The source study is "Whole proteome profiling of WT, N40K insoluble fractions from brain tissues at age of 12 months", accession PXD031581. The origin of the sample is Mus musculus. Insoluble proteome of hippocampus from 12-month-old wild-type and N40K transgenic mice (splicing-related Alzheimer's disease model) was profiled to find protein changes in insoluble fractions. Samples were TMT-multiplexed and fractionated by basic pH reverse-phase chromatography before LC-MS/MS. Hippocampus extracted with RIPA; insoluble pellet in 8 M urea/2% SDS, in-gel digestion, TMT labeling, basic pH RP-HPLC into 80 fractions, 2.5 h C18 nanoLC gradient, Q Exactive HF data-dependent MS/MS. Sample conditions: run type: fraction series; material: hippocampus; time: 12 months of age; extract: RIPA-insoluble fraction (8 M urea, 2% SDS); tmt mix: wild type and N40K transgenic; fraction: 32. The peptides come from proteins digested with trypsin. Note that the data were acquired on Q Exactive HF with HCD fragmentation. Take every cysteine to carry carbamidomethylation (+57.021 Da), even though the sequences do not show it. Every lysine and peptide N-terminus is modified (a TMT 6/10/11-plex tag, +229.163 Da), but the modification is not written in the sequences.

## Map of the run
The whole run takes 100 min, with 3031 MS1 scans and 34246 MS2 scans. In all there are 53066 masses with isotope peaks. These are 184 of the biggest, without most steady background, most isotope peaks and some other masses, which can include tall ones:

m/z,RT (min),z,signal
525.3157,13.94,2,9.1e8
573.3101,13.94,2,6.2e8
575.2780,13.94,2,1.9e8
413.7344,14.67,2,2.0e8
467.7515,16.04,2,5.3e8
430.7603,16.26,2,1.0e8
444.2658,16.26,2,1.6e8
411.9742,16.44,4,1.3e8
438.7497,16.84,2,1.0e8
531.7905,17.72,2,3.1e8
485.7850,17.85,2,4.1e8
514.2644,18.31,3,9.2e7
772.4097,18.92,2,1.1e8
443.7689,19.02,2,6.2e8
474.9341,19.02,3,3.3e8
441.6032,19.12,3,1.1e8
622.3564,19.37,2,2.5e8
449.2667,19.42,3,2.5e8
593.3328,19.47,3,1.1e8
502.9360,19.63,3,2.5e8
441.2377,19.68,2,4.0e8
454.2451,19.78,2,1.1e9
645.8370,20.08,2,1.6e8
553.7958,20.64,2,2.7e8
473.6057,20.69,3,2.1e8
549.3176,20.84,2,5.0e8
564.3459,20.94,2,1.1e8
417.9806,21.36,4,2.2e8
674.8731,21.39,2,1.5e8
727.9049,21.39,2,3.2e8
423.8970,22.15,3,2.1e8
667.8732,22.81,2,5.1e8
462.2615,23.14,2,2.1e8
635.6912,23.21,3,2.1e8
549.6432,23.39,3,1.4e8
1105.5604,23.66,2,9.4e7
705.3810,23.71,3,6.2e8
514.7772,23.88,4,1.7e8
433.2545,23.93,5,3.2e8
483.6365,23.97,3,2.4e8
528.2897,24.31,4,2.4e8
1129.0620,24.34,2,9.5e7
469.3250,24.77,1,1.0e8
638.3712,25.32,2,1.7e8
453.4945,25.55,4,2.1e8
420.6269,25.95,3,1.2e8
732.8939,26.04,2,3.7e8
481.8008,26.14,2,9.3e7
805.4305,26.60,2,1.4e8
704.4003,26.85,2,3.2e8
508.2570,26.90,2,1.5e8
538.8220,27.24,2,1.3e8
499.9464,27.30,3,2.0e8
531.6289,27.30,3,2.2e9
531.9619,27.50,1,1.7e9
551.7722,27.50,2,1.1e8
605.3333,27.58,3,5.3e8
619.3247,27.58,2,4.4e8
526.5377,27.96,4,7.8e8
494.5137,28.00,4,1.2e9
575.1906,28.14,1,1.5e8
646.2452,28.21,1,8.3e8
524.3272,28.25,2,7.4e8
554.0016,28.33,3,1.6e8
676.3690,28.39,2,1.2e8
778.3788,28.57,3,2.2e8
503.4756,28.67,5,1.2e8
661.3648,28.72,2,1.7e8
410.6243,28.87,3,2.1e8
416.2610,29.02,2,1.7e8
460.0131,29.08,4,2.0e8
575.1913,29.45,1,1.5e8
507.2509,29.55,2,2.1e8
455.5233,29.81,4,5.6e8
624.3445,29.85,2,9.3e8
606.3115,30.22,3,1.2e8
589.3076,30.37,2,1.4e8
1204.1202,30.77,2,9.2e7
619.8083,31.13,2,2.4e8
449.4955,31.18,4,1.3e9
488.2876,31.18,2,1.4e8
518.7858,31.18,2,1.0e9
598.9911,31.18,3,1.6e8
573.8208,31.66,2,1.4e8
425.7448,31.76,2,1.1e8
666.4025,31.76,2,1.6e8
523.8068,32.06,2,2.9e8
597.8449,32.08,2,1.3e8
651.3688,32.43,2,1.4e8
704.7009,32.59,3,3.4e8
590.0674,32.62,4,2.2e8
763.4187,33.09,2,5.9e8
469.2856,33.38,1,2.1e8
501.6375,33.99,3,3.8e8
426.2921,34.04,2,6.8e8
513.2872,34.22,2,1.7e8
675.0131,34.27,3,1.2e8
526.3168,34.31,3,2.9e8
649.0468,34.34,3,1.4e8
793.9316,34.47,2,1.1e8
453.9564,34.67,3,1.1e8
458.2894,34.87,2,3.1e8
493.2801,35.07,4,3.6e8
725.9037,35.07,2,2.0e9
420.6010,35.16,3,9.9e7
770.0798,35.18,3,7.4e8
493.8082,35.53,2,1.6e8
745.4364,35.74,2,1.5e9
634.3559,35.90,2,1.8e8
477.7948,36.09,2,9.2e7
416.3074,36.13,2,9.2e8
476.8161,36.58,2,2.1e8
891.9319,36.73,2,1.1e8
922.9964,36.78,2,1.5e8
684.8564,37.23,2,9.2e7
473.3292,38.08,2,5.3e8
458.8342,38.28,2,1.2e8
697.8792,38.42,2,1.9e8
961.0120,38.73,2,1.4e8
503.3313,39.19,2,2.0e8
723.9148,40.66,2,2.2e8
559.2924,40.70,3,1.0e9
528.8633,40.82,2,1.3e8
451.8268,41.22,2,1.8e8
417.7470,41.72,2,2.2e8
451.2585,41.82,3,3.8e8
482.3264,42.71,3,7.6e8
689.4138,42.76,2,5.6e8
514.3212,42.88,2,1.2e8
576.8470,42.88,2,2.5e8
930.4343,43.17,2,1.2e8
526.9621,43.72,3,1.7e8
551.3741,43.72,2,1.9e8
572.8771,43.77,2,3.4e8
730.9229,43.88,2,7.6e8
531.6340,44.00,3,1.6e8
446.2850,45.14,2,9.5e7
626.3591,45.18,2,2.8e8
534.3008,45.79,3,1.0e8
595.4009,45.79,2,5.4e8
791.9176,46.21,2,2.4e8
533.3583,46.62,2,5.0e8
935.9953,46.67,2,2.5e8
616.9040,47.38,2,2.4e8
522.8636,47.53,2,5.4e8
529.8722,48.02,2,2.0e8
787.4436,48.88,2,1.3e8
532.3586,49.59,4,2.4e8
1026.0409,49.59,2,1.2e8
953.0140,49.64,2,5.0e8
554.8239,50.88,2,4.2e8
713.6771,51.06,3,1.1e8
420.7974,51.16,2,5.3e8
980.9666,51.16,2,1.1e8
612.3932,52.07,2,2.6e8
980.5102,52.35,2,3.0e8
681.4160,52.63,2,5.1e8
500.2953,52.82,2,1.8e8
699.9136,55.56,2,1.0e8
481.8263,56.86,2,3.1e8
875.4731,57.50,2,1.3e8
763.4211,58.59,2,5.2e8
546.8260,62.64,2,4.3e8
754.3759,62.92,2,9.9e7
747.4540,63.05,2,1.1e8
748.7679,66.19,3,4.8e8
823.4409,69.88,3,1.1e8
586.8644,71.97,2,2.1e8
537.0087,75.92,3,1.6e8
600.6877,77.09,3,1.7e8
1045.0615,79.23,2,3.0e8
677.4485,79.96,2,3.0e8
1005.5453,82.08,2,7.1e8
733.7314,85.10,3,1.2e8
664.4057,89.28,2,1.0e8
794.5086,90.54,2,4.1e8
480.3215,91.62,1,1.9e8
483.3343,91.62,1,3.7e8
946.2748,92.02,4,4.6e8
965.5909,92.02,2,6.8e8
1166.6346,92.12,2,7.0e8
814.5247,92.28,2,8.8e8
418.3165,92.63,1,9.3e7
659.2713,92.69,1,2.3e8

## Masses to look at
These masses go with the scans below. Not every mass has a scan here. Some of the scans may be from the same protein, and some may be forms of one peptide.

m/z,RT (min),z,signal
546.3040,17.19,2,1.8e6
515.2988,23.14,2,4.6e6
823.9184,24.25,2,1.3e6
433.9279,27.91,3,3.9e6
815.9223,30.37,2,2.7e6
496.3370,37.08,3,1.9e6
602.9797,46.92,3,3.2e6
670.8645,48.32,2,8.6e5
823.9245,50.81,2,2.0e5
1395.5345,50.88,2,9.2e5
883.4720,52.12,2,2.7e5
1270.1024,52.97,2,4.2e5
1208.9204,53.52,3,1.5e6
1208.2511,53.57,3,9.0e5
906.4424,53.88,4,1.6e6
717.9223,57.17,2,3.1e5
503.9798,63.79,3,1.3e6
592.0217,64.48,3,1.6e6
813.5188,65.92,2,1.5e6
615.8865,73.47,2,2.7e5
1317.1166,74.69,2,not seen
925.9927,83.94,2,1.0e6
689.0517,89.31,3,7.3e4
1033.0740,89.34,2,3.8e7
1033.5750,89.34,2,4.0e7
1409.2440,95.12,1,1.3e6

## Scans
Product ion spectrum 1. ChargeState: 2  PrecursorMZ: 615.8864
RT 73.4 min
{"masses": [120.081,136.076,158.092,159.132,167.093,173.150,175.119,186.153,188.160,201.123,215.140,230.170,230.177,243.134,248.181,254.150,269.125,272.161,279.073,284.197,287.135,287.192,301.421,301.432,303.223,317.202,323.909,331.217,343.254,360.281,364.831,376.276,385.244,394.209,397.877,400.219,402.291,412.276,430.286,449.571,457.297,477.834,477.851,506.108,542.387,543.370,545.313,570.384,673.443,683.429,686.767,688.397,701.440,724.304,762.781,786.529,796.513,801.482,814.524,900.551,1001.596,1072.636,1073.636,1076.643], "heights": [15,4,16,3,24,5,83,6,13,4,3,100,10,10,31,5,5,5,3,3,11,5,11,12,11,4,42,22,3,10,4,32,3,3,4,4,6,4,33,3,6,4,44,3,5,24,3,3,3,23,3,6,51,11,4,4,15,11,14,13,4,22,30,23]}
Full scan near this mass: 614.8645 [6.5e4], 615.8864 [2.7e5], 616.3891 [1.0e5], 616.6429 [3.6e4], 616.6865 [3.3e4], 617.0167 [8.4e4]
Fragment matches: 175.119 y1; 688.397 y6; 801.482 y7; 900.551 y8; 331.217 b1; 430.286 b2; 543.370 b3; 701.440 b5; 814.524 b6; 158.092 y1-NH3; 287.135 y2-NH3; 400.219 y3-NH3; 412.276 b2-H2O; 683.429 b5-H2O; 796.513 b6-H2O; 303.223 a1; 402.291 a2; 673.443 a5; 786.529 a6; 254.150 internal-IAS-H2O; 272.161 internal-IAS; 284.197 internal-VIA; 385.244 internal-IASI; 230.170 whole tag
Best candidate: TVIASILER 0.99
Protein: Transcription termination factor 2, mitochondrial (Mterf2, Q8BKY8)

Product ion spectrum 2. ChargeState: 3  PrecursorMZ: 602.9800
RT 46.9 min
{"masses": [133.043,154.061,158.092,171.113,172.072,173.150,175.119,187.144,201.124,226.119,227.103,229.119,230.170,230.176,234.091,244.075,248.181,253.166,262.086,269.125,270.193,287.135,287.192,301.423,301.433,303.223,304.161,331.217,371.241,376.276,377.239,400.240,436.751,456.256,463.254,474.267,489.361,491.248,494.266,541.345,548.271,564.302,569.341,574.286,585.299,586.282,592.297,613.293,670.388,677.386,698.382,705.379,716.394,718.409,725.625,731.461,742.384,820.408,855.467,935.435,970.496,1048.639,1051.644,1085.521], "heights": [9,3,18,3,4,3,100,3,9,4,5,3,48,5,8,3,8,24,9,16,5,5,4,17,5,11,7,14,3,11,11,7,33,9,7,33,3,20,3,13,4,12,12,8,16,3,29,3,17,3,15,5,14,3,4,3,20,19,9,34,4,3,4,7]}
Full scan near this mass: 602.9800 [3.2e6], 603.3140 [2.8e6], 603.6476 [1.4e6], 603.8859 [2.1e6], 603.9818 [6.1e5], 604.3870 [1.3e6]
Fragment matches: 175.119 y1; 304.161 y2; 474.267 y4; 436.751 y7 2+; 494.266 y8 2+; 331.217 b1; 491.248 b2; 592.297 b3; 705.379 b4; 820.408 b5; 935.435 b6; 158.092 y1-NH3; 287.135 y2-NH3; 456.256 y4-H2O; 585.299 y5-H2O; 586.282 y5-NH3; 742.384 y6-NH3; 855.467 y7-NH3; 970.496 y8-NH3; 1085.521 y9-NH3; 574.286 b3-H2O; 303.223 a1; 463.254 a2; 564.302 a3; 677.386 a4; 171.113 internal-GI; 201.124 internal-LD-CO; 229.119 internal-LD; 234.091 internal-CT-CO; 244.075 internal-CT-H2O; 262.086 internal-CT; 270.193 internal-LR; 133.043 immonium C(cam); 230.170 whole tag
Best candidate: TCTLDDLREGIER 0.99
Protein: Intermembrane lipid transfer protein VPS13C (Vps13c, Q8BX70)

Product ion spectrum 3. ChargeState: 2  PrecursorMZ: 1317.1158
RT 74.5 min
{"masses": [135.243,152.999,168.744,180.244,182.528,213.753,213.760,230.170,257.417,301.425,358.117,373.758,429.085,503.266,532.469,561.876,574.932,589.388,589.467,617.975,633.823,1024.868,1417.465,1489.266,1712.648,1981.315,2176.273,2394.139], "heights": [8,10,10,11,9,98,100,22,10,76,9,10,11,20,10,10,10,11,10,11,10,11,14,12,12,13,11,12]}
Fragment matches: nothing assigned
Best candidate: unidentified

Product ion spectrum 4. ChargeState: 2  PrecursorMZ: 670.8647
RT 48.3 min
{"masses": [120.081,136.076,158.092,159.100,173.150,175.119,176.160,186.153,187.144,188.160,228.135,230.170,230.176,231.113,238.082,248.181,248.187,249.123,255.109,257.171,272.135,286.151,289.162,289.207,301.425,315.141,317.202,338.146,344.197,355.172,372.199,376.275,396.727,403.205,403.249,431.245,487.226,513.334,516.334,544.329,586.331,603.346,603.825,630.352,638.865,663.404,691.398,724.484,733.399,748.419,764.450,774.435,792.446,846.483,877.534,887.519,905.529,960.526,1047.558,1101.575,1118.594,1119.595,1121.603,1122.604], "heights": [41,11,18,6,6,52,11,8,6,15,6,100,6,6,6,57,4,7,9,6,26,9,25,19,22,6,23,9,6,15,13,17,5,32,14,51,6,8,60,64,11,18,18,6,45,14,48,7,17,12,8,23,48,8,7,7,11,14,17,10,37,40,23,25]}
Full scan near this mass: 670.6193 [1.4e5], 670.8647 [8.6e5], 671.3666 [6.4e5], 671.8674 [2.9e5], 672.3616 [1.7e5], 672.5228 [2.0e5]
Fragment matches: 175.119 y1; 289.162 y2; 317.202 b1; 431.245 b2; 544.329 b3; 691.398 b4; 792.446 b5; 905.529 b6; 158.092 y1-NH3; 272.135 y2-NH3; 372.199 y3-CH4SO; 586.331 y5-CH4SO; 733.399 y6-CH4SO; 846.483 y7-CH4SO; 960.526 y8-CH4SO; 774.435 b5-H2O; 887.519 b6-H2O; 289.207 a1; 403.249 a2; 516.334 a3; 663.404 a4; 764.450 a5; 877.534 a6; 638.865 p-CH4SO 2+; 228.135 internal-NI; 231.113 internal-FT-H2O; 249.123 internal-FT; 120.081 immonium F; 230.170 whole tag
Best candidate: SNIFTLM[Oxidation]NR 0.99
Protein: ArfGAP with GTPase domain, ankyrin repeat and PH domain 3 (Agap3, A0A1D5RMG4)

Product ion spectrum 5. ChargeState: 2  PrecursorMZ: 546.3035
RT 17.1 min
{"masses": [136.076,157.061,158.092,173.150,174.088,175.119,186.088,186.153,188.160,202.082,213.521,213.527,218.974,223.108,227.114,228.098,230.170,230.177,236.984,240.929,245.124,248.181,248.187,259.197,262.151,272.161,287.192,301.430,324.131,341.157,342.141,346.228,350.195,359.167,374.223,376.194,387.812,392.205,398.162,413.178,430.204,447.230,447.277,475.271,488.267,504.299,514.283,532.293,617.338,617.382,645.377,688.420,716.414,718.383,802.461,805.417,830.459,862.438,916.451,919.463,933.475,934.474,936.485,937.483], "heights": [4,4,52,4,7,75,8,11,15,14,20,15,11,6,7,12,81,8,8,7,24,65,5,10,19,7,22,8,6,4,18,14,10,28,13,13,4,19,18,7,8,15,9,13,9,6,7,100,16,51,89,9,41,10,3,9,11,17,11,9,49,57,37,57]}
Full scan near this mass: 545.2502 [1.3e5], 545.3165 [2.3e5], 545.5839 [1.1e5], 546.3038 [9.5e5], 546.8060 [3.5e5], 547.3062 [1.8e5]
Fragment matches: 175.119 y1; 262.151 y2; 376.194 y3; 447.230 y4; 617.338 y6; 718.383 y7; 805.417 y8; 287.192 b1; 374.223 b2; 475.271 b3; 532.293 b4; 645.377 b5; 716.414 b6; 830.459 b7; 158.092 y1-NH3; 245.124 y2-NH3; 359.167 y3-NH3; 430.204 y4-NH3; 514.283 b4-H2O; 259.197 a1; 346.228 a2; 447.277 a3; 504.299 a4; 617.382 a5; 688.420 a6; 802.461 a7; 174.088 internal-NS-CO; 186.088 internal-AN; 202.082 internal-NS; 272.161 internal-TGL; 230.170 whole tag
Best candidate: GSTGLANSR 0.99
Protein: Next to BRCA1 gene 1 protein (Nbr1, P97432)

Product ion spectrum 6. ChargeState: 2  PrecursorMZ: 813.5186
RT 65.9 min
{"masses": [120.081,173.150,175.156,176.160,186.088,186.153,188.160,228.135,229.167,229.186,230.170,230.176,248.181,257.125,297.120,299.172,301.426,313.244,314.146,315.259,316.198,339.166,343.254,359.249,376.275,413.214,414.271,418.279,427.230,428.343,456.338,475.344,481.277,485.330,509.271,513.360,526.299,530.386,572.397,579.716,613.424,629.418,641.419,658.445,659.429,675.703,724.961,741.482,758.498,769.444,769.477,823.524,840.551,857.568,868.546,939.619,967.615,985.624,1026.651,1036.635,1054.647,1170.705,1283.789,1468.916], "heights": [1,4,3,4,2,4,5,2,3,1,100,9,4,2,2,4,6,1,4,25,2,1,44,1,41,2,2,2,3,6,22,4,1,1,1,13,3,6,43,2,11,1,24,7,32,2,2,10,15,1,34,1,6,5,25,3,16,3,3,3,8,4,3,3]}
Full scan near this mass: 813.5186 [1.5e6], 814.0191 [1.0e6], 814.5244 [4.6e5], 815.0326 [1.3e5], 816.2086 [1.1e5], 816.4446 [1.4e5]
Fragment matches: 376.275 y1; 475.344 y2; 572.397 y3; 659.429 y4; 758.498 y5; 857.568 y6; 985.624 y7; 1170.705 y9; 1283.789 y10; 343.254 b1; 456.338 b2; 513.360 b3; 641.419 b4; 769.477 b5; 868.546 b6; 967.615 b7; 1054.647 b8; 359.249 y1-NH3; 1036.635 b8-H2O; 315.259 a1; 428.343 a2; 613.424 a4; 741.482 a5; 840.551 a6; 939.619 a7; 1026.651 a8; 186.088 internal-GQ; 228.135 internal-QV; 257.125 internal-QQ; 299.172 internal-LGQ; 314.146 internal-GQQ; 413.214 internal-GQQV; 427.230 internal-LGQQ; 230.170 whole tag
Best candidate: LLGQQVVSPVK 0.90
Protein: Malonyl-CoA-acyl carrier protein transacylase, mitochondrial (Mcat, Q8R3F5)

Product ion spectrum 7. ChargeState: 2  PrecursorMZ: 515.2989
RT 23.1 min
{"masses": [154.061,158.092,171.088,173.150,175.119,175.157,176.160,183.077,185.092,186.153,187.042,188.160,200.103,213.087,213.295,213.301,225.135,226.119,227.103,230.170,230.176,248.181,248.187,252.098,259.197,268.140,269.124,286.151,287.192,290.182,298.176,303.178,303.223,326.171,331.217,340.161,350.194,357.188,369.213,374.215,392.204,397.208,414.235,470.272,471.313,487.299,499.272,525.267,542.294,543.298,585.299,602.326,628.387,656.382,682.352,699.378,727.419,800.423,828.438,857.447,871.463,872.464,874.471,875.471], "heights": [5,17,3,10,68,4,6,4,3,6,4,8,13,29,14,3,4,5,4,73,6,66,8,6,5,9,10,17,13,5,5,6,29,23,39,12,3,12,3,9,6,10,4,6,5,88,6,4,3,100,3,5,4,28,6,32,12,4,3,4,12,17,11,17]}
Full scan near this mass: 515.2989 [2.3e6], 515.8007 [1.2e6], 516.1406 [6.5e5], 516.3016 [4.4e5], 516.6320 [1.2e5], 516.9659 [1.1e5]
Fragment matches: 175.119 y1; 303.178 y2; 374.215 y3; 487.299 y4; 602.326 y5; 699.378 y6; 350.194 y6 2+; 331.217 b1; 543.298 b3; 656.382 b4; 727.419 b5; 158.092 y1-NH3; 286.151 y2-NH3; 357.188 y3-NH3; 470.272 y4-NH3; 585.299 y5-NH3; 682.352 y6-NH3; 303.223 a1; 628.387 a4; 185.092 internal-PD-CO; 200.103 internal-AQ; 213.087 internal-PD; 326.171 internal-PDI; 397.208 internal-PDIA; 525.267 internal-PDIAQ; 230.170 whole tag
Best candidate: TPDIAQR 0.99
Protein: STE20/SPS1-related proline-alanine-rich protein kinase (Stk39, Q9Z1W9)

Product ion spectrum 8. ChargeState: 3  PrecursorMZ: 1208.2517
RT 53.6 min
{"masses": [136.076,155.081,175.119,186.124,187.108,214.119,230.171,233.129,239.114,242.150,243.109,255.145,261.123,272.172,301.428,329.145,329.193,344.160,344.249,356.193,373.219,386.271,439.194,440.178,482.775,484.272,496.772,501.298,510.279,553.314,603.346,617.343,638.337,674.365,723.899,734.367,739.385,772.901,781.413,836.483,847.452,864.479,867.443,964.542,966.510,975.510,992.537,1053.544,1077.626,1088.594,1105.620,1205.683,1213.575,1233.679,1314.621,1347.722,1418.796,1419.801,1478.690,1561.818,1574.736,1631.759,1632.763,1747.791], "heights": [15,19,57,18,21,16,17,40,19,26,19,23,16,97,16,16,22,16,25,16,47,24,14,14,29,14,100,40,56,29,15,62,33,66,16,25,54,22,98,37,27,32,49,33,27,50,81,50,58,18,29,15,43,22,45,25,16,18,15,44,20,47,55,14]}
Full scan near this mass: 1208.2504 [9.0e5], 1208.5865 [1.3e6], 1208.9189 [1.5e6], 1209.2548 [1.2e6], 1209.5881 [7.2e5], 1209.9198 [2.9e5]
Fragment matches: 175.119 y1; 272.172 y2; 373.219 y3; 510.279 y4; 638.337 y5; 739.385 y6; 867.443 y7; 966.510 y8; 1053.544 y9; 1213.575 y10; 1314.621 y11; 1574.736 y13; 1631.759 y14; 386.271 b1; 501.298 b2; 864.479 b5; 992.537 b6; 496.772 b6 2+; 1105.620 b7; 553.314 b7 2+; 1233.679 b8; 617.343 b8 2+; 1347.722 b9; 674.365 b9 2+; 723.899 b10 2+; 1561.818 b11; 781.413 b11 2+; 255.145 y2-NH3; 356.193 y3-NH3; 484.272 b2-NH3; 242.150 b2-H2O 2+; 734.367 b4-NH3; 847.452 b5-NH3; 975.510 b6-NH3; 1088.594 b7-NH3; 772.901 b11-NH3 2+; 836.483 a5; 964.542 a6; 1077.626 a7; 1205.683 a8; 155.081 internal-GP; 186.124 internal-NV-CO; 187.108 internal-SV; 214.119 internal-NV; 233.129 internal-PY-CO; 239.114 internal-HT; 243.109 internal-QN; 261.123 internal-PY; 329.145 internal-NVD; 136.076 immonium Y; 230.171 whole tag; 1632.763 y14 13C
Best candidate: RDYSLQIQNVDVTDDGPYTCSVQTQHTPR 0.99
Protein: Neuronal growth regulator 1 (Negr1, Q80Z24)

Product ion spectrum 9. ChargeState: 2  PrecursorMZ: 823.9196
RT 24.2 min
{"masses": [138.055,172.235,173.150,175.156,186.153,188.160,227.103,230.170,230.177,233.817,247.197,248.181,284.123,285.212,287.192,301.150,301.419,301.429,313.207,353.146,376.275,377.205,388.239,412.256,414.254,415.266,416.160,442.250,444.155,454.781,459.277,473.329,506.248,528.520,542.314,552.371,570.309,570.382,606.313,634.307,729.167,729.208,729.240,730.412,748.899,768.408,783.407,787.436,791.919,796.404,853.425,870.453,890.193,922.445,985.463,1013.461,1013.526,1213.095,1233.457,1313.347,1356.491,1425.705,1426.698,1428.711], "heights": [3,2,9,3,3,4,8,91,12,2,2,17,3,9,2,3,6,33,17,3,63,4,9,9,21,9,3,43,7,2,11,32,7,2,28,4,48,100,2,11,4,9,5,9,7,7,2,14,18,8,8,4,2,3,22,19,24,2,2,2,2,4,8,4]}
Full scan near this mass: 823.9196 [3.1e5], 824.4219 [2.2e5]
Fragment matches: 376.275 y1; 473.329 y2; 570.382 y3; 730.412 y4; 787.436 y5; 1013.526 y7; 377.205 b1; 506.248 b2; 634.307 b3; 552.371 y3-H2O; 442.250 b2-CH4SO; 570.309 b3-CH4SO; 796.404 b5-CH4SO; 853.425 b6-CH4SO; 1013.461 b7-CH4SO; 606.313 a3; 791.919 p-CH4SO 2+; 284.123 internal-PEG; 444.155 internal-PEGC; 230.170 whole tag
Best candidate: M[Oxidation]EQPEGCPPK 0.99
Protein: Tyrosine-protein kinase ABL2 (Abl2, Q4JIM5)

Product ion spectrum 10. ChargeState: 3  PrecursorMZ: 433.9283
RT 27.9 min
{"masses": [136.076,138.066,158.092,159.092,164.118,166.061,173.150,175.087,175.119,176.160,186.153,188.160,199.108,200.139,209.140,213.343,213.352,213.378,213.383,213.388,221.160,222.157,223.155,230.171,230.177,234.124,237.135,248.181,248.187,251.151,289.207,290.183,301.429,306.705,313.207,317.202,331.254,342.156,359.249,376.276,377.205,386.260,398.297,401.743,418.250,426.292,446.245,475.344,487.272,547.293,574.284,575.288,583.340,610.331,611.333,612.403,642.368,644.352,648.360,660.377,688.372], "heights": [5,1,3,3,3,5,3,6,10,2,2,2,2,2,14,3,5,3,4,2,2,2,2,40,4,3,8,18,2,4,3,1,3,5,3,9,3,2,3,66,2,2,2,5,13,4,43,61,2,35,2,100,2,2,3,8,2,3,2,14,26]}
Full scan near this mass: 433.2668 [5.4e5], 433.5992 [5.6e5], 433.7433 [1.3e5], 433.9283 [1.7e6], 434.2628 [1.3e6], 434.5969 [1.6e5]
Fragment matches: 376.276 y1; 475.344 y2; 612.403 y3; 306.705 y3 2+; 317.202 b1; 446.245 b2; 575.288 b3; 688.372 b4; 359.249 y1-NH3; 289.207 a1; 418.250 a2; 547.293 a3; 660.377 a4; 209.140 internal-HV-CO; 223.155 internal-IH-CO; 237.135 internal-HV; 251.151 internal-IH; 230.171 whole tag
Best candidate: SEEIHVK 0.95
Protein: Intermembrane lipid transfer protein VPS13C (Vps13c, Q8BX70)

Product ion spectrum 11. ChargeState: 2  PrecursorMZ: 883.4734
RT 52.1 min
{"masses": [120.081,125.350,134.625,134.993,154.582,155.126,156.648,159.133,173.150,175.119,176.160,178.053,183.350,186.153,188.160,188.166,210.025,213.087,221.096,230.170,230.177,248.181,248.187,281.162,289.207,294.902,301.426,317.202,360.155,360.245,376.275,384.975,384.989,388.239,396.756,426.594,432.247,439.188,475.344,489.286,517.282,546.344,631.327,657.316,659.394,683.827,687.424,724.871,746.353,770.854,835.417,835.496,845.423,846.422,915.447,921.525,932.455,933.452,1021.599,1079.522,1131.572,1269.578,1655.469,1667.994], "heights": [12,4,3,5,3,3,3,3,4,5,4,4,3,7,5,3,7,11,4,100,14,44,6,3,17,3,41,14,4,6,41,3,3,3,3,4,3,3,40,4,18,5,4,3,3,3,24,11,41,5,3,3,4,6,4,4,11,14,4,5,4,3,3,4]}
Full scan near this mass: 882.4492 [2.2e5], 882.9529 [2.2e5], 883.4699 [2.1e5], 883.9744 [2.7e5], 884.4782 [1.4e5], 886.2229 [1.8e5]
Fragment matches: 376.275 y1; 475.344 y2; 687.424 y4; 921.525 y6; 317.202 b1; 388.239 b2; 517.282 b3; 631.327 b4; 746.353 b5; 845.423 b6; 932.455 b7; 1079.522 b8; 289.207 a1; 360.245 a2; 489.286 a3; 360.155 internal-FPD; 120.081 immonium F; 230.170 whole tag
Best candidate: SAENDVSFPDVK 0.99
Protein: Neuronal growth regulator 1 (Negr1, Q80Z24)

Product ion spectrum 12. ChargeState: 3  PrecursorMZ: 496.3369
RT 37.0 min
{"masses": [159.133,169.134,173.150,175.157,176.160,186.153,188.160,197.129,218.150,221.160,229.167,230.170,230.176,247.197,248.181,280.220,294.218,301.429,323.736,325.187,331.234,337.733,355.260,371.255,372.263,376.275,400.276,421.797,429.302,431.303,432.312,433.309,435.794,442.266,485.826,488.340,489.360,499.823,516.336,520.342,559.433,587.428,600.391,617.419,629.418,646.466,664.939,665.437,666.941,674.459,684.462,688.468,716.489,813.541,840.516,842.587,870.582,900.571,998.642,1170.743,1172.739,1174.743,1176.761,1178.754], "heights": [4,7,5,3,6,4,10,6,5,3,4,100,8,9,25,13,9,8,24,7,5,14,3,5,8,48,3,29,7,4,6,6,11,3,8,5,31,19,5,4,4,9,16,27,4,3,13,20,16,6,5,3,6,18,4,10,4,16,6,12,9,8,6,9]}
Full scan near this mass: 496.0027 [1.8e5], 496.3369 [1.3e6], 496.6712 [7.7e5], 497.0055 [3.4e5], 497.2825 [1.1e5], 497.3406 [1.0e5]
Fragment matches: 376.275 y1; 489.360 y2; 617.419 y3; 716.489 y4; 813.541 y5; 900.571 y6; 587.428 b1; 294.218 b1 2+; 674.459 b2; 337.733 b2 2+; 870.582 b4; 435.794 b4 2+; 998.642 b5; 499.823 b5 2+; 600.391 y3-NH3; 559.433 a1; 646.466 a2; 842.587 a4; 325.187 internal-PVQ; 230.170 whole tag
Best candidate: KSPVQLK 0.99
Protein: Ubiquitin carboxyl-terminal hydrolase 11 (Usp11, Q99K46)

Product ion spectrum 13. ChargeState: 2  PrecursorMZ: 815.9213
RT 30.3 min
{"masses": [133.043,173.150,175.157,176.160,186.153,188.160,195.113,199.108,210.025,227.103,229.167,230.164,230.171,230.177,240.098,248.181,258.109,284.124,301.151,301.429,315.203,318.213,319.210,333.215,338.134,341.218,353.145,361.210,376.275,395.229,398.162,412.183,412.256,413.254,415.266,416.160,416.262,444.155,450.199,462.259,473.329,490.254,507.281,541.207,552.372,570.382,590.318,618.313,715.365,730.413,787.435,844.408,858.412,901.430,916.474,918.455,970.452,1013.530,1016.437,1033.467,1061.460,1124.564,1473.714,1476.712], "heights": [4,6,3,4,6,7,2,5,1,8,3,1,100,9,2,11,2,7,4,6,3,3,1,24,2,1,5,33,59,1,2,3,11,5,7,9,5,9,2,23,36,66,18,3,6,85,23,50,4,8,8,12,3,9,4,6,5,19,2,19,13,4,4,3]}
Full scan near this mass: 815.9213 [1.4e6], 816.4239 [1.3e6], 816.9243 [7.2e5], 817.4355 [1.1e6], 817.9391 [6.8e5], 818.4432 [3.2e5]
Relative to scan 9, the neutral mass is about 16.00 Da lighter. The peaks in common include scan 9's y1, y2, y3, y4, y5 and y7. Moved by the same mass: scan 9's b1 to 361.210, b2 to 490.254, b3 to 618.313.
Fragment matches: 376.275 y1; 473.329 y2; 570.382 y3; 730.413 y4; 787.435 y5; 916.474 y6; 1013.530 y7; 361.210 b1; 490.254 b2; 618.313 b3; 715.365 b4; 844.408 b5; 901.430 b6; 1061.460 b7; 552.372 y3-H2O; 1124.564 y8-NH3; 333.215 a1; 462.259 a2; 590.318 a3; 1033.467 a7; 195.113 internal-PP; 199.108 internal-PE-CO; 227.103 internal-PE; 240.098 internal-EQ-H2O; 258.109 internal-EQ; 284.124 internal-PEG; 412.183 internal-QPEG; 444.155 internal-PEGC; 541.207 internal-PEGCP; 133.043 immonium C(cam); 230.171 whole tag
Best candidate: MEQPEGCPPK 0.99
Protein: Tyrosine-protein kinase ABL2 (Abl2, Q4JIM5)

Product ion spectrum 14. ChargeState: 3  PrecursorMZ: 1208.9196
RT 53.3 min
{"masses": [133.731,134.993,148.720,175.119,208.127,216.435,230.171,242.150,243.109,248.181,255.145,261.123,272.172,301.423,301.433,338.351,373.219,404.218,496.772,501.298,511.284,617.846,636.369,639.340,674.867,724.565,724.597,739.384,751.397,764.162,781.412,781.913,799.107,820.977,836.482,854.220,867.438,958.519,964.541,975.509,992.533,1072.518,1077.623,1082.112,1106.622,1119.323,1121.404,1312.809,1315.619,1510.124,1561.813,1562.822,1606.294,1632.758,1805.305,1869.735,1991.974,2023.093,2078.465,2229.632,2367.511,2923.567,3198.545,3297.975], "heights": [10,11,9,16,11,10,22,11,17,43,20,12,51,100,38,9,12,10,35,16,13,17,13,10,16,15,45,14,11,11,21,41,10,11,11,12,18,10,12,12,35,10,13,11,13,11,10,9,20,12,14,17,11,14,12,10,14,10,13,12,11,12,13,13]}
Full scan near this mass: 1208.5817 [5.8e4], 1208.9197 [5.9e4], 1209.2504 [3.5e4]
Fragment matches: 175.119 y1; 272.172 y2; 373.219 y3; 739.384 y6; 867.438 y7; 501.298 b2; 751.397 b4; 992.533 b6; 496.772 b6 2+; 1561.813 b11; 781.412 b11 2+; 1991.974 b15; 255.145 y2-NH3; 242.150 b2-H2O 2+; 975.509 b6-NH3; 636.369 a3; 964.541 a6; 230.171 whole tag; 781.913 b11 2+ 13C; 1562.822 b11 13C
Best candidate: RDYSLQIQNVDVTDDGPYTCSVQTQHTPR picked at isotope +2 0.50; or RDYSLQIQNVDVTDDGPYTCSVQ[Deamidated]TQHTPR picked at isotope +1 0.25; or RDYSLQIQ[Deamidated]NVDVTDDGPYTCSVQTQHTPR picked at isotope +1 0.10; or another sequence or form 0.15
The 1 Da shift has two readings: isotope or deamidation.
Protein: Neuronal growth regulator 1 (Negr1, Q80Z24)

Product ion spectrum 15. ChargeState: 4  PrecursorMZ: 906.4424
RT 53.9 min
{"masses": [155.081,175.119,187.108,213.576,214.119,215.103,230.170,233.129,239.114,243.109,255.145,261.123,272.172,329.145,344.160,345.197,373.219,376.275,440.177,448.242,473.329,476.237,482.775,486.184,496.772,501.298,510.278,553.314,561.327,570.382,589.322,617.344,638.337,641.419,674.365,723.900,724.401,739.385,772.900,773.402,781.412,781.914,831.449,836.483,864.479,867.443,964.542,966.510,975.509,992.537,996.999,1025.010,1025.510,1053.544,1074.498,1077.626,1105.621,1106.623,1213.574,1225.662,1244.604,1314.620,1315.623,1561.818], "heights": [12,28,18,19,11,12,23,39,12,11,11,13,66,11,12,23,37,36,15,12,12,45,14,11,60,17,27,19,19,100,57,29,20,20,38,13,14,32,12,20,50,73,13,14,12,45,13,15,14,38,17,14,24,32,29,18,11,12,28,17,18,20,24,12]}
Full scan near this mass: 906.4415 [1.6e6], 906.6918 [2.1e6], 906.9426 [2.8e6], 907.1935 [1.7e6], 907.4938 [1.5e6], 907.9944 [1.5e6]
Same neutral mass as scan 8, in a different charge state and at about the same time. The peaks in common include that scan's y4, y5, y6, y7, y8, y9, y10 and y11.
Fragment matches: 175.119 y1; 272.172 y2; 373.219 y3; 510.278 y4; 638.337 y5; 739.385 y6; 867.443 y7; 966.510 y8; 1053.544 y9; 1213.574 y10; 1314.620 y11; 501.298 b2; 864.479 b5; 992.537 b6; 496.772 b6 2+; 1105.621 b7; 553.314 b7 2+; 617.344 b8 2+; 674.365 b9 2+; 723.900 b10 2+; 1561.818 b11; 781.412 b11 2+; 1025.010 b16 2+; 255.145 y2-NH3; 975.509 b6-NH3; 772.900 b11-NH3 2+; 836.483 a5; 964.542 a6; 1077.626 a7; 155.081 internal-GP; 187.108 internal-SV; 214.119 internal-NV; 215.103 internal-VD; 233.129 internal-PY-CO; 239.114 internal-HT; 243.109 internal-QN; 261.123 internal-PY; 329.145 internal-NVD; 230.170 whole tag; 724.401 b10 2+ 13C; 773.402 b11-NH3 2+ 13C; 781.914 b11 2+ 13C; 1025.510 b16 2+ 13C; 1106.623 b7 13C; 1315.623 y11 13C
Best candidate: RDYSLQIQNVDVTDDGPYTCSVQTQHTPR 0.99
Protein: Neuronal growth regulator 1 (Negr1, Q80Z24)

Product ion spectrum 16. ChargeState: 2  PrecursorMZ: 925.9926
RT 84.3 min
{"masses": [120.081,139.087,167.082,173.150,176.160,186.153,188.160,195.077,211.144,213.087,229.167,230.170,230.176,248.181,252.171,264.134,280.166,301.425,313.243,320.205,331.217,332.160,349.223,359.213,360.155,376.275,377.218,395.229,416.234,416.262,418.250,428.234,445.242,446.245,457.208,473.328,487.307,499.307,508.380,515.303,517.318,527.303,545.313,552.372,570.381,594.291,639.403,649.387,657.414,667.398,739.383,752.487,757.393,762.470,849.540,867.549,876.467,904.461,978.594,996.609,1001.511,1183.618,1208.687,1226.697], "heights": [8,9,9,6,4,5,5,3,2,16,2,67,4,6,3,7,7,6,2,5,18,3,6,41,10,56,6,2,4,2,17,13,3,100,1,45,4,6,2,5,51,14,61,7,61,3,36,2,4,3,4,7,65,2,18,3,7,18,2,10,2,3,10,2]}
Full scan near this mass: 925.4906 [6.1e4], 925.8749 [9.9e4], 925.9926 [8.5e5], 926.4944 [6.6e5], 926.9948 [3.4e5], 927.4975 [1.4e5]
Fragment matches: nothing assigned
Best candidate: no confident match

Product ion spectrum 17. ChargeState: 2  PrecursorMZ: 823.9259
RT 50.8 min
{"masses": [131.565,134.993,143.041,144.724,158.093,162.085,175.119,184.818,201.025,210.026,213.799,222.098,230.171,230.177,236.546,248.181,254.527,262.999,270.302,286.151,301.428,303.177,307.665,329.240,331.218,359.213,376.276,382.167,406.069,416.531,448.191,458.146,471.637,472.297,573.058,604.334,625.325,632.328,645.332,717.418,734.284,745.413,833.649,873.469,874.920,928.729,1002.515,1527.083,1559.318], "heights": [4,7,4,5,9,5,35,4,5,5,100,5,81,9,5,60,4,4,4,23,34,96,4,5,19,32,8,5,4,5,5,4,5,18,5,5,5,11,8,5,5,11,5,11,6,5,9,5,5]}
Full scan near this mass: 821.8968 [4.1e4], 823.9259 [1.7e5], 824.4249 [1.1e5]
Fragment matches: 175.119 y1; 303.177 y2; 645.332 y5; 359.213 b1; 472.297 b2; 632.328 b3; 745.413 b4; 873.469 b5; 1002.515 b6; 158.093 y1-NH3; 286.151 y2-NH3; 331.218 a1; 604.334 a3; 717.418 a4; 230.171 whole tag
Best candidate: ELCLQELNDQR 0.99
Protein: Armadillo repeat-containing protein 3 (Armc3, A2AU72)

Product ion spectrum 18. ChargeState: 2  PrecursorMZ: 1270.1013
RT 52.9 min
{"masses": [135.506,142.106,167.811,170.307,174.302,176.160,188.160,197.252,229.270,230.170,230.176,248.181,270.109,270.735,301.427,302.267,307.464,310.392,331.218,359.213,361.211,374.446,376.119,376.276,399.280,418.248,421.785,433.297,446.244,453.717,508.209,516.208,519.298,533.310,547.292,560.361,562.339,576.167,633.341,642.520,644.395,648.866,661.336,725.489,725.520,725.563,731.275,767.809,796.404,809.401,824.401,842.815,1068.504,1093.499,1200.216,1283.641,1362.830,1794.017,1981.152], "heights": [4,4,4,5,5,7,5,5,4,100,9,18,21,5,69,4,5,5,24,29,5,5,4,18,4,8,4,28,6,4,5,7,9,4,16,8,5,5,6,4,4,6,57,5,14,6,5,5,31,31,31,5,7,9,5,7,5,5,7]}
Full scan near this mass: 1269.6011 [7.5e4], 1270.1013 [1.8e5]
Fragment matches: 376.276 y1; 433.297 y2; 562.339 y3; 809.401 y5; 1068.504 y7; 359.213 b1; 446.244 b2; 547.292 b3; 661.336 b4; 824.401 b5; 1093.499 b8; 331.218 a1; 418.248 a2; 519.298 a3; 633.341 a4; 796.404 a5; 270.109 internal-PGD; 230.170 whole tag
Best candidate: ESTNYPGDYTLCVSCEGK picked at isotope +1 0.99
Protein: Tyrosine-protein kinase CSK (Csk, P41241)

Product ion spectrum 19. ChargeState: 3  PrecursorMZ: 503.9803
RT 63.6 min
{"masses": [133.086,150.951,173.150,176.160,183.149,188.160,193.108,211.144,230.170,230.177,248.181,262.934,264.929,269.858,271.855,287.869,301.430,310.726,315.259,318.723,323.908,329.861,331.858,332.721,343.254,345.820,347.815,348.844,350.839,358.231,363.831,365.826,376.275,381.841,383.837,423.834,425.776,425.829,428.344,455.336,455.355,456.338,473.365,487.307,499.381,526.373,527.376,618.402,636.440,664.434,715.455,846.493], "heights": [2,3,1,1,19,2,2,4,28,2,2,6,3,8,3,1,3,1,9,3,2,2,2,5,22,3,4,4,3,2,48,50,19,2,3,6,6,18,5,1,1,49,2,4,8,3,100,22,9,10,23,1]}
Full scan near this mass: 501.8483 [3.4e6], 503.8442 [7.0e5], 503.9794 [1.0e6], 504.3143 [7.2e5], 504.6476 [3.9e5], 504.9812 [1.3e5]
Fragment matches: 376.275 y1; 618.402 y3; 715.455 y4; 358.231 y4 2+; 846.493 y5; 343.254 b1; 456.338 b2; 527.376 b3; 664.434 b4; 332.721 b4 2+; 487.307 y2-H2O; 315.259 a1; 428.344 a2; 499.381 a3; 636.440 a4; 183.149 internal-PL-CO; 211.144 internal-PL; 230.170 whole tag
Best candidate: LLAHMPLEK 0.99
Protein: Protein furry homolog (Fry, E9Q8I9)

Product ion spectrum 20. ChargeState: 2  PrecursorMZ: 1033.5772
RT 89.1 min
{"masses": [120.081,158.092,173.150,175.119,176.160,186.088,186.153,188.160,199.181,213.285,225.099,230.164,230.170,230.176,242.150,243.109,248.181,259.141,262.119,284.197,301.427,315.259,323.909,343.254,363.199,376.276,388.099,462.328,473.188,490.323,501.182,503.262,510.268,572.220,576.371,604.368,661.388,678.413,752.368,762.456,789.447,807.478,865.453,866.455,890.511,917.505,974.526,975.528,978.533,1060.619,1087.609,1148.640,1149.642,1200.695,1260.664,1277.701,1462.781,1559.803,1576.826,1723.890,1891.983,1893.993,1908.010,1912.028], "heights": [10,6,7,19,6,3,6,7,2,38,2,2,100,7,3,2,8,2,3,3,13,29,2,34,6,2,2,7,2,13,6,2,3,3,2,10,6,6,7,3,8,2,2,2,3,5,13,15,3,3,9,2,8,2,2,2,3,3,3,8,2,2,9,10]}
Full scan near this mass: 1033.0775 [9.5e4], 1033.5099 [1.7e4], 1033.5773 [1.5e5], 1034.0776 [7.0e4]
Fragment matches: 175.119 y1; 363.199 y3; 510.268 y4; 752.368 y6; 865.453 y7; 978.533 y8; 1148.640 y10; 343.254 b1; 490.323 b2; 604.368 b3; 661.388 b4; 789.447 b5; 917.505 b6; 974.526 b7; 1087.609 b8; 1200.695 b9; 158.092 y1-NH3; 259.141 y2-NH3; 315.259 a1; 462.328 a2; 576.371 a3; 284.197 internal-GII; 503.262 internal-IQNF; 120.081 immonium F; 230.170 whole tag; 866.455 y7 13C; 975.528 b7 13C; 1149.642 y10 13C
Best candidate: LFNGQQGIIIQNFSTR picked at isotope +1 0.95
Protein: Neuronal growth regulator 1 (Negr1, Q80Z24)

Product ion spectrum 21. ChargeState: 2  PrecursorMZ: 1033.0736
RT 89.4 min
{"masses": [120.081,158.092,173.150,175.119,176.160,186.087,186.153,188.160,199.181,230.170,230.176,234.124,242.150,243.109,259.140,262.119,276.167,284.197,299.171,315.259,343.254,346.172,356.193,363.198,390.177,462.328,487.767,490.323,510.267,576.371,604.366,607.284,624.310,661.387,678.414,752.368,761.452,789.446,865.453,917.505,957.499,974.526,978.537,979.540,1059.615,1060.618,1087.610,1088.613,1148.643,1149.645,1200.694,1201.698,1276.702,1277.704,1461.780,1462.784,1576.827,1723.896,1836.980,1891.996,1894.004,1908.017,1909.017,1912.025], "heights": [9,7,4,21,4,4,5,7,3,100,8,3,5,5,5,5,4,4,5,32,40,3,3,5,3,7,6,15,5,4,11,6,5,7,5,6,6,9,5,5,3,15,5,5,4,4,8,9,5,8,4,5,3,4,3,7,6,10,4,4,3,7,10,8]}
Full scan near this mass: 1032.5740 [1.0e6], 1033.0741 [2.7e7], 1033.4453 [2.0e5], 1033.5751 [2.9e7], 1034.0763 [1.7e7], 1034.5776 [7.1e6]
Fragment matches: 175.119 y1; 276.167 y2; 363.198 y3; 510.267 y4; 624.310 y5; 752.368 y6; 865.453 y7; 978.537 y8; 1148.643 y10; 1276.702 y11; 1461.780 y13; 343.254 b1; 490.323 b2; 604.366 b3; 661.387 b4; 789.446 b5; 917.505 b6; 974.526 b7; 1087.610 b8; 1200.694 b9; 158.092 y1-NH3; 259.140 y2-NH3; 346.172 y3-NH3; 607.284 y5-NH3; 957.499 b7-NH3; 315.259 a1; 462.328 a2; 576.371 a3; 761.452 a5; 1059.615 a8; 186.087 internal-GQ; 234.124 internal-FN-CO; 242.150 internal-IQ; 243.109 internal-QN; 262.119 internal-FN; 284.197 internal-GII; 299.171 internal-QGI; 356.193 internal-IQN; 390.177 internal-QNF; 120.081 immonium F; 230.170 whole tag; 979.540 y8 13C; 1060.618 a8 13C; 1088.613 b8 13C; 1201.698 b9 13C
Best candidate: LFNGQQGIIIQNFSTR 0.99
Protein: Neuronal growth regulator 1 (Negr1, Q80Z24)

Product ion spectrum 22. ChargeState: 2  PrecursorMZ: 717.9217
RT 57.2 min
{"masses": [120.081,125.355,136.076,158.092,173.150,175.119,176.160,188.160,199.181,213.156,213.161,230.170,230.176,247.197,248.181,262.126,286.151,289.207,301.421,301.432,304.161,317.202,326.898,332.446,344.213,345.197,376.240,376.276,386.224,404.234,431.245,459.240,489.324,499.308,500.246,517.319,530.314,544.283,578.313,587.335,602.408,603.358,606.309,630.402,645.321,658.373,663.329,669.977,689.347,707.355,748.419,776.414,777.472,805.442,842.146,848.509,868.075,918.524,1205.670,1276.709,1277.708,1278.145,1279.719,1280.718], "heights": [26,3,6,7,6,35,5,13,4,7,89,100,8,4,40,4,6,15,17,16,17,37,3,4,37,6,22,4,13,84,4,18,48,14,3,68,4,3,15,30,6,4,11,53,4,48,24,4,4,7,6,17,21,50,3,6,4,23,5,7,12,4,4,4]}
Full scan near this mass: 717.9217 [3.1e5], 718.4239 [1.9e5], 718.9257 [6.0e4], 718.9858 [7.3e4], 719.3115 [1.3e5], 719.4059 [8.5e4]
Fragment matches: 376.276 y1; 530.314 y3; 587.335 y4; 658.373 y5; 805.442 y6; 918.524 y7; 317.202 b1; 404.234 b2; 517.319 b3; 630.402 b4; 777.472 b5; 848.509 b6; 386.224 b2-H2O; 499.308 b3-H2O; 289.207 a1; 376.240 a2; 489.324 a3; 602.408 a4; 120.081 immonium F; 230.170 whole tag
Best candidate: SSIIFAGGD[Dehydrated]K 0.85; or another sequence or form 0.15
Protein: Neuronal growth regulator 1 (Negr1, Q80Z24)

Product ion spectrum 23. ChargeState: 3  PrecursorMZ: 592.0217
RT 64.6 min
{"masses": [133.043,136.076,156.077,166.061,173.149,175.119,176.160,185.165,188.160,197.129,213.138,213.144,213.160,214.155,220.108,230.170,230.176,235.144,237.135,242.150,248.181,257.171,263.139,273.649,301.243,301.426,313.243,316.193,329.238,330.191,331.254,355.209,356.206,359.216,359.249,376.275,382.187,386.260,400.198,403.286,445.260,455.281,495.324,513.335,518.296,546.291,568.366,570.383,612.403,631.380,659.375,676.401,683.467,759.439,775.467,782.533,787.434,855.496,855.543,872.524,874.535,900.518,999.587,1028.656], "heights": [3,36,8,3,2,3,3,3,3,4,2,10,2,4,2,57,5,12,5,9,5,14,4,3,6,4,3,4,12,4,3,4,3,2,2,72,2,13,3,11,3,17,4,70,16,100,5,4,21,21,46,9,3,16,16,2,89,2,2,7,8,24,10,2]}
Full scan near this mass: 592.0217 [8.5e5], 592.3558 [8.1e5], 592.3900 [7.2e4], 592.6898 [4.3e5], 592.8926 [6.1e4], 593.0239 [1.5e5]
Fragment matches: 376.275 y1; 513.335 y2; 257.171 y2 2+; 612.403 y3; 775.467 y4; 874.535 y5; 329.238 b1; 386.260 b2; 546.291 b3; 659.375 b4; 787.434 b5; 900.518 b6; 999.587 b7; 359.249 y1-NH3; 495.324 y2-H2O; 301.243 a1; 518.296 a3; 631.380 a4; 759.439 a5; 872.524 a6; 185.165 internal-IV-CO; 213.160 internal-IV; 214.155 internal-IQ-CO; 235.144 internal-VY-CO; 237.135 internal-VH; 242.150 internal-IQ; 263.139 internal-VY; 400.198 internal-YVH; 133.043 immonium C(cam); 136.076 immonium Y; 230.170 whole tag
Best candidate: VGCIQIVYVHK 0.99
Protein: Intermembrane lipid transfer protein VPS13C (Vps13c, Q8BX70)

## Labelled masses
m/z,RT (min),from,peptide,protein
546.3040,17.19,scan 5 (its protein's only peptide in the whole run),GSTGLANSR,Nbr1 (rests on one peptide)
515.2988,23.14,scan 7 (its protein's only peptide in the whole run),TPDIAQR,Stk39 (rests on one peptide)
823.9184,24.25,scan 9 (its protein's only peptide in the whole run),M[Oxidation]EQPEGCPPK,Abl2 (rests on one peptide)
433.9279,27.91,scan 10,SEEIHVK,Vps13c
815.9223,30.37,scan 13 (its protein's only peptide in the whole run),MEQPEGCPPK,Abl2 (rests on one peptide)
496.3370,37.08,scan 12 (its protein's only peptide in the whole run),KSPVQLK,Usp11 (rests on one peptide)
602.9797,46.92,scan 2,TCTLDDLREGIER,Vps13c
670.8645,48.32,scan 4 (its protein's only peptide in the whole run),SNIFTLM[Oxidation]NR,Agap3 (rests on one peptide)
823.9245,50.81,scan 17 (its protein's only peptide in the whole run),ELCLQELNDQR,Armc3 (rests on one peptide)
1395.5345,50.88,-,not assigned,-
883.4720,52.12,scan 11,SAENDVSFPDVK,Negr1
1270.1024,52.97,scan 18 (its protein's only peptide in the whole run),ESTNYPGDYTLCVSCEGK picked at isotope +1,Csk (rests on one peptide)
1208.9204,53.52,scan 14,RDYSLQIQNVDVTDDGPYTCSVQTQHTPR picked at isotope +2 (uncertain),Negr1
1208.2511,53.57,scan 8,RDYSLQIQNVDVTDDGPYTCSVQTQHTPR,Negr1
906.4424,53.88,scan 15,RDYSLQIQNVDVTDDGPYTCSVQTQHTPR,Negr1
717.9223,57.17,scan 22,SSIIFAGGD[Dehydrated]K,Negr1
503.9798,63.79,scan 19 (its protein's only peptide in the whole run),LLAHMPLEK,Fry (rests on one peptide)
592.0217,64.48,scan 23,VGCIQIVYVHK,Vps13c
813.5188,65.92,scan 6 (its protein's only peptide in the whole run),LLGQQVVSPVK,Mcat (rests on one peptide)
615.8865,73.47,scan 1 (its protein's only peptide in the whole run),TVIASILER,Mterf2 (rests on one peptide)
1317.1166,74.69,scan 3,not assigned,-
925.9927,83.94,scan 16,not assigned,-
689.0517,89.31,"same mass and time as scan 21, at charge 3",LFNGQQGIIIQNFSTR,Negr1
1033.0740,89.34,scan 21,LFNGQQGIIIQNFSTR,Negr1
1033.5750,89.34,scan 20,LFNGQQGIIIQNFSTR picked at isotope +1,Negr1
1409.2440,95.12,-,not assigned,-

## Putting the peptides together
- Scans 2, 10 and 23: 3 peptides of Intermembrane lipid transfer protein VPS13C (Vps13c, Q8BX70). These scans cover residues 1697-1707, 1992-2004 and 2781-2787 of its 3748 residues.
- Scans 8, 11, 14, 15, 20, 21 and 22: 4 peptides of Neuronal growth regulator 1 (Negr1, Q80Z24). These scans cover residues 69-78, 93-121, 198-209 and 258-273 of its 348 residues.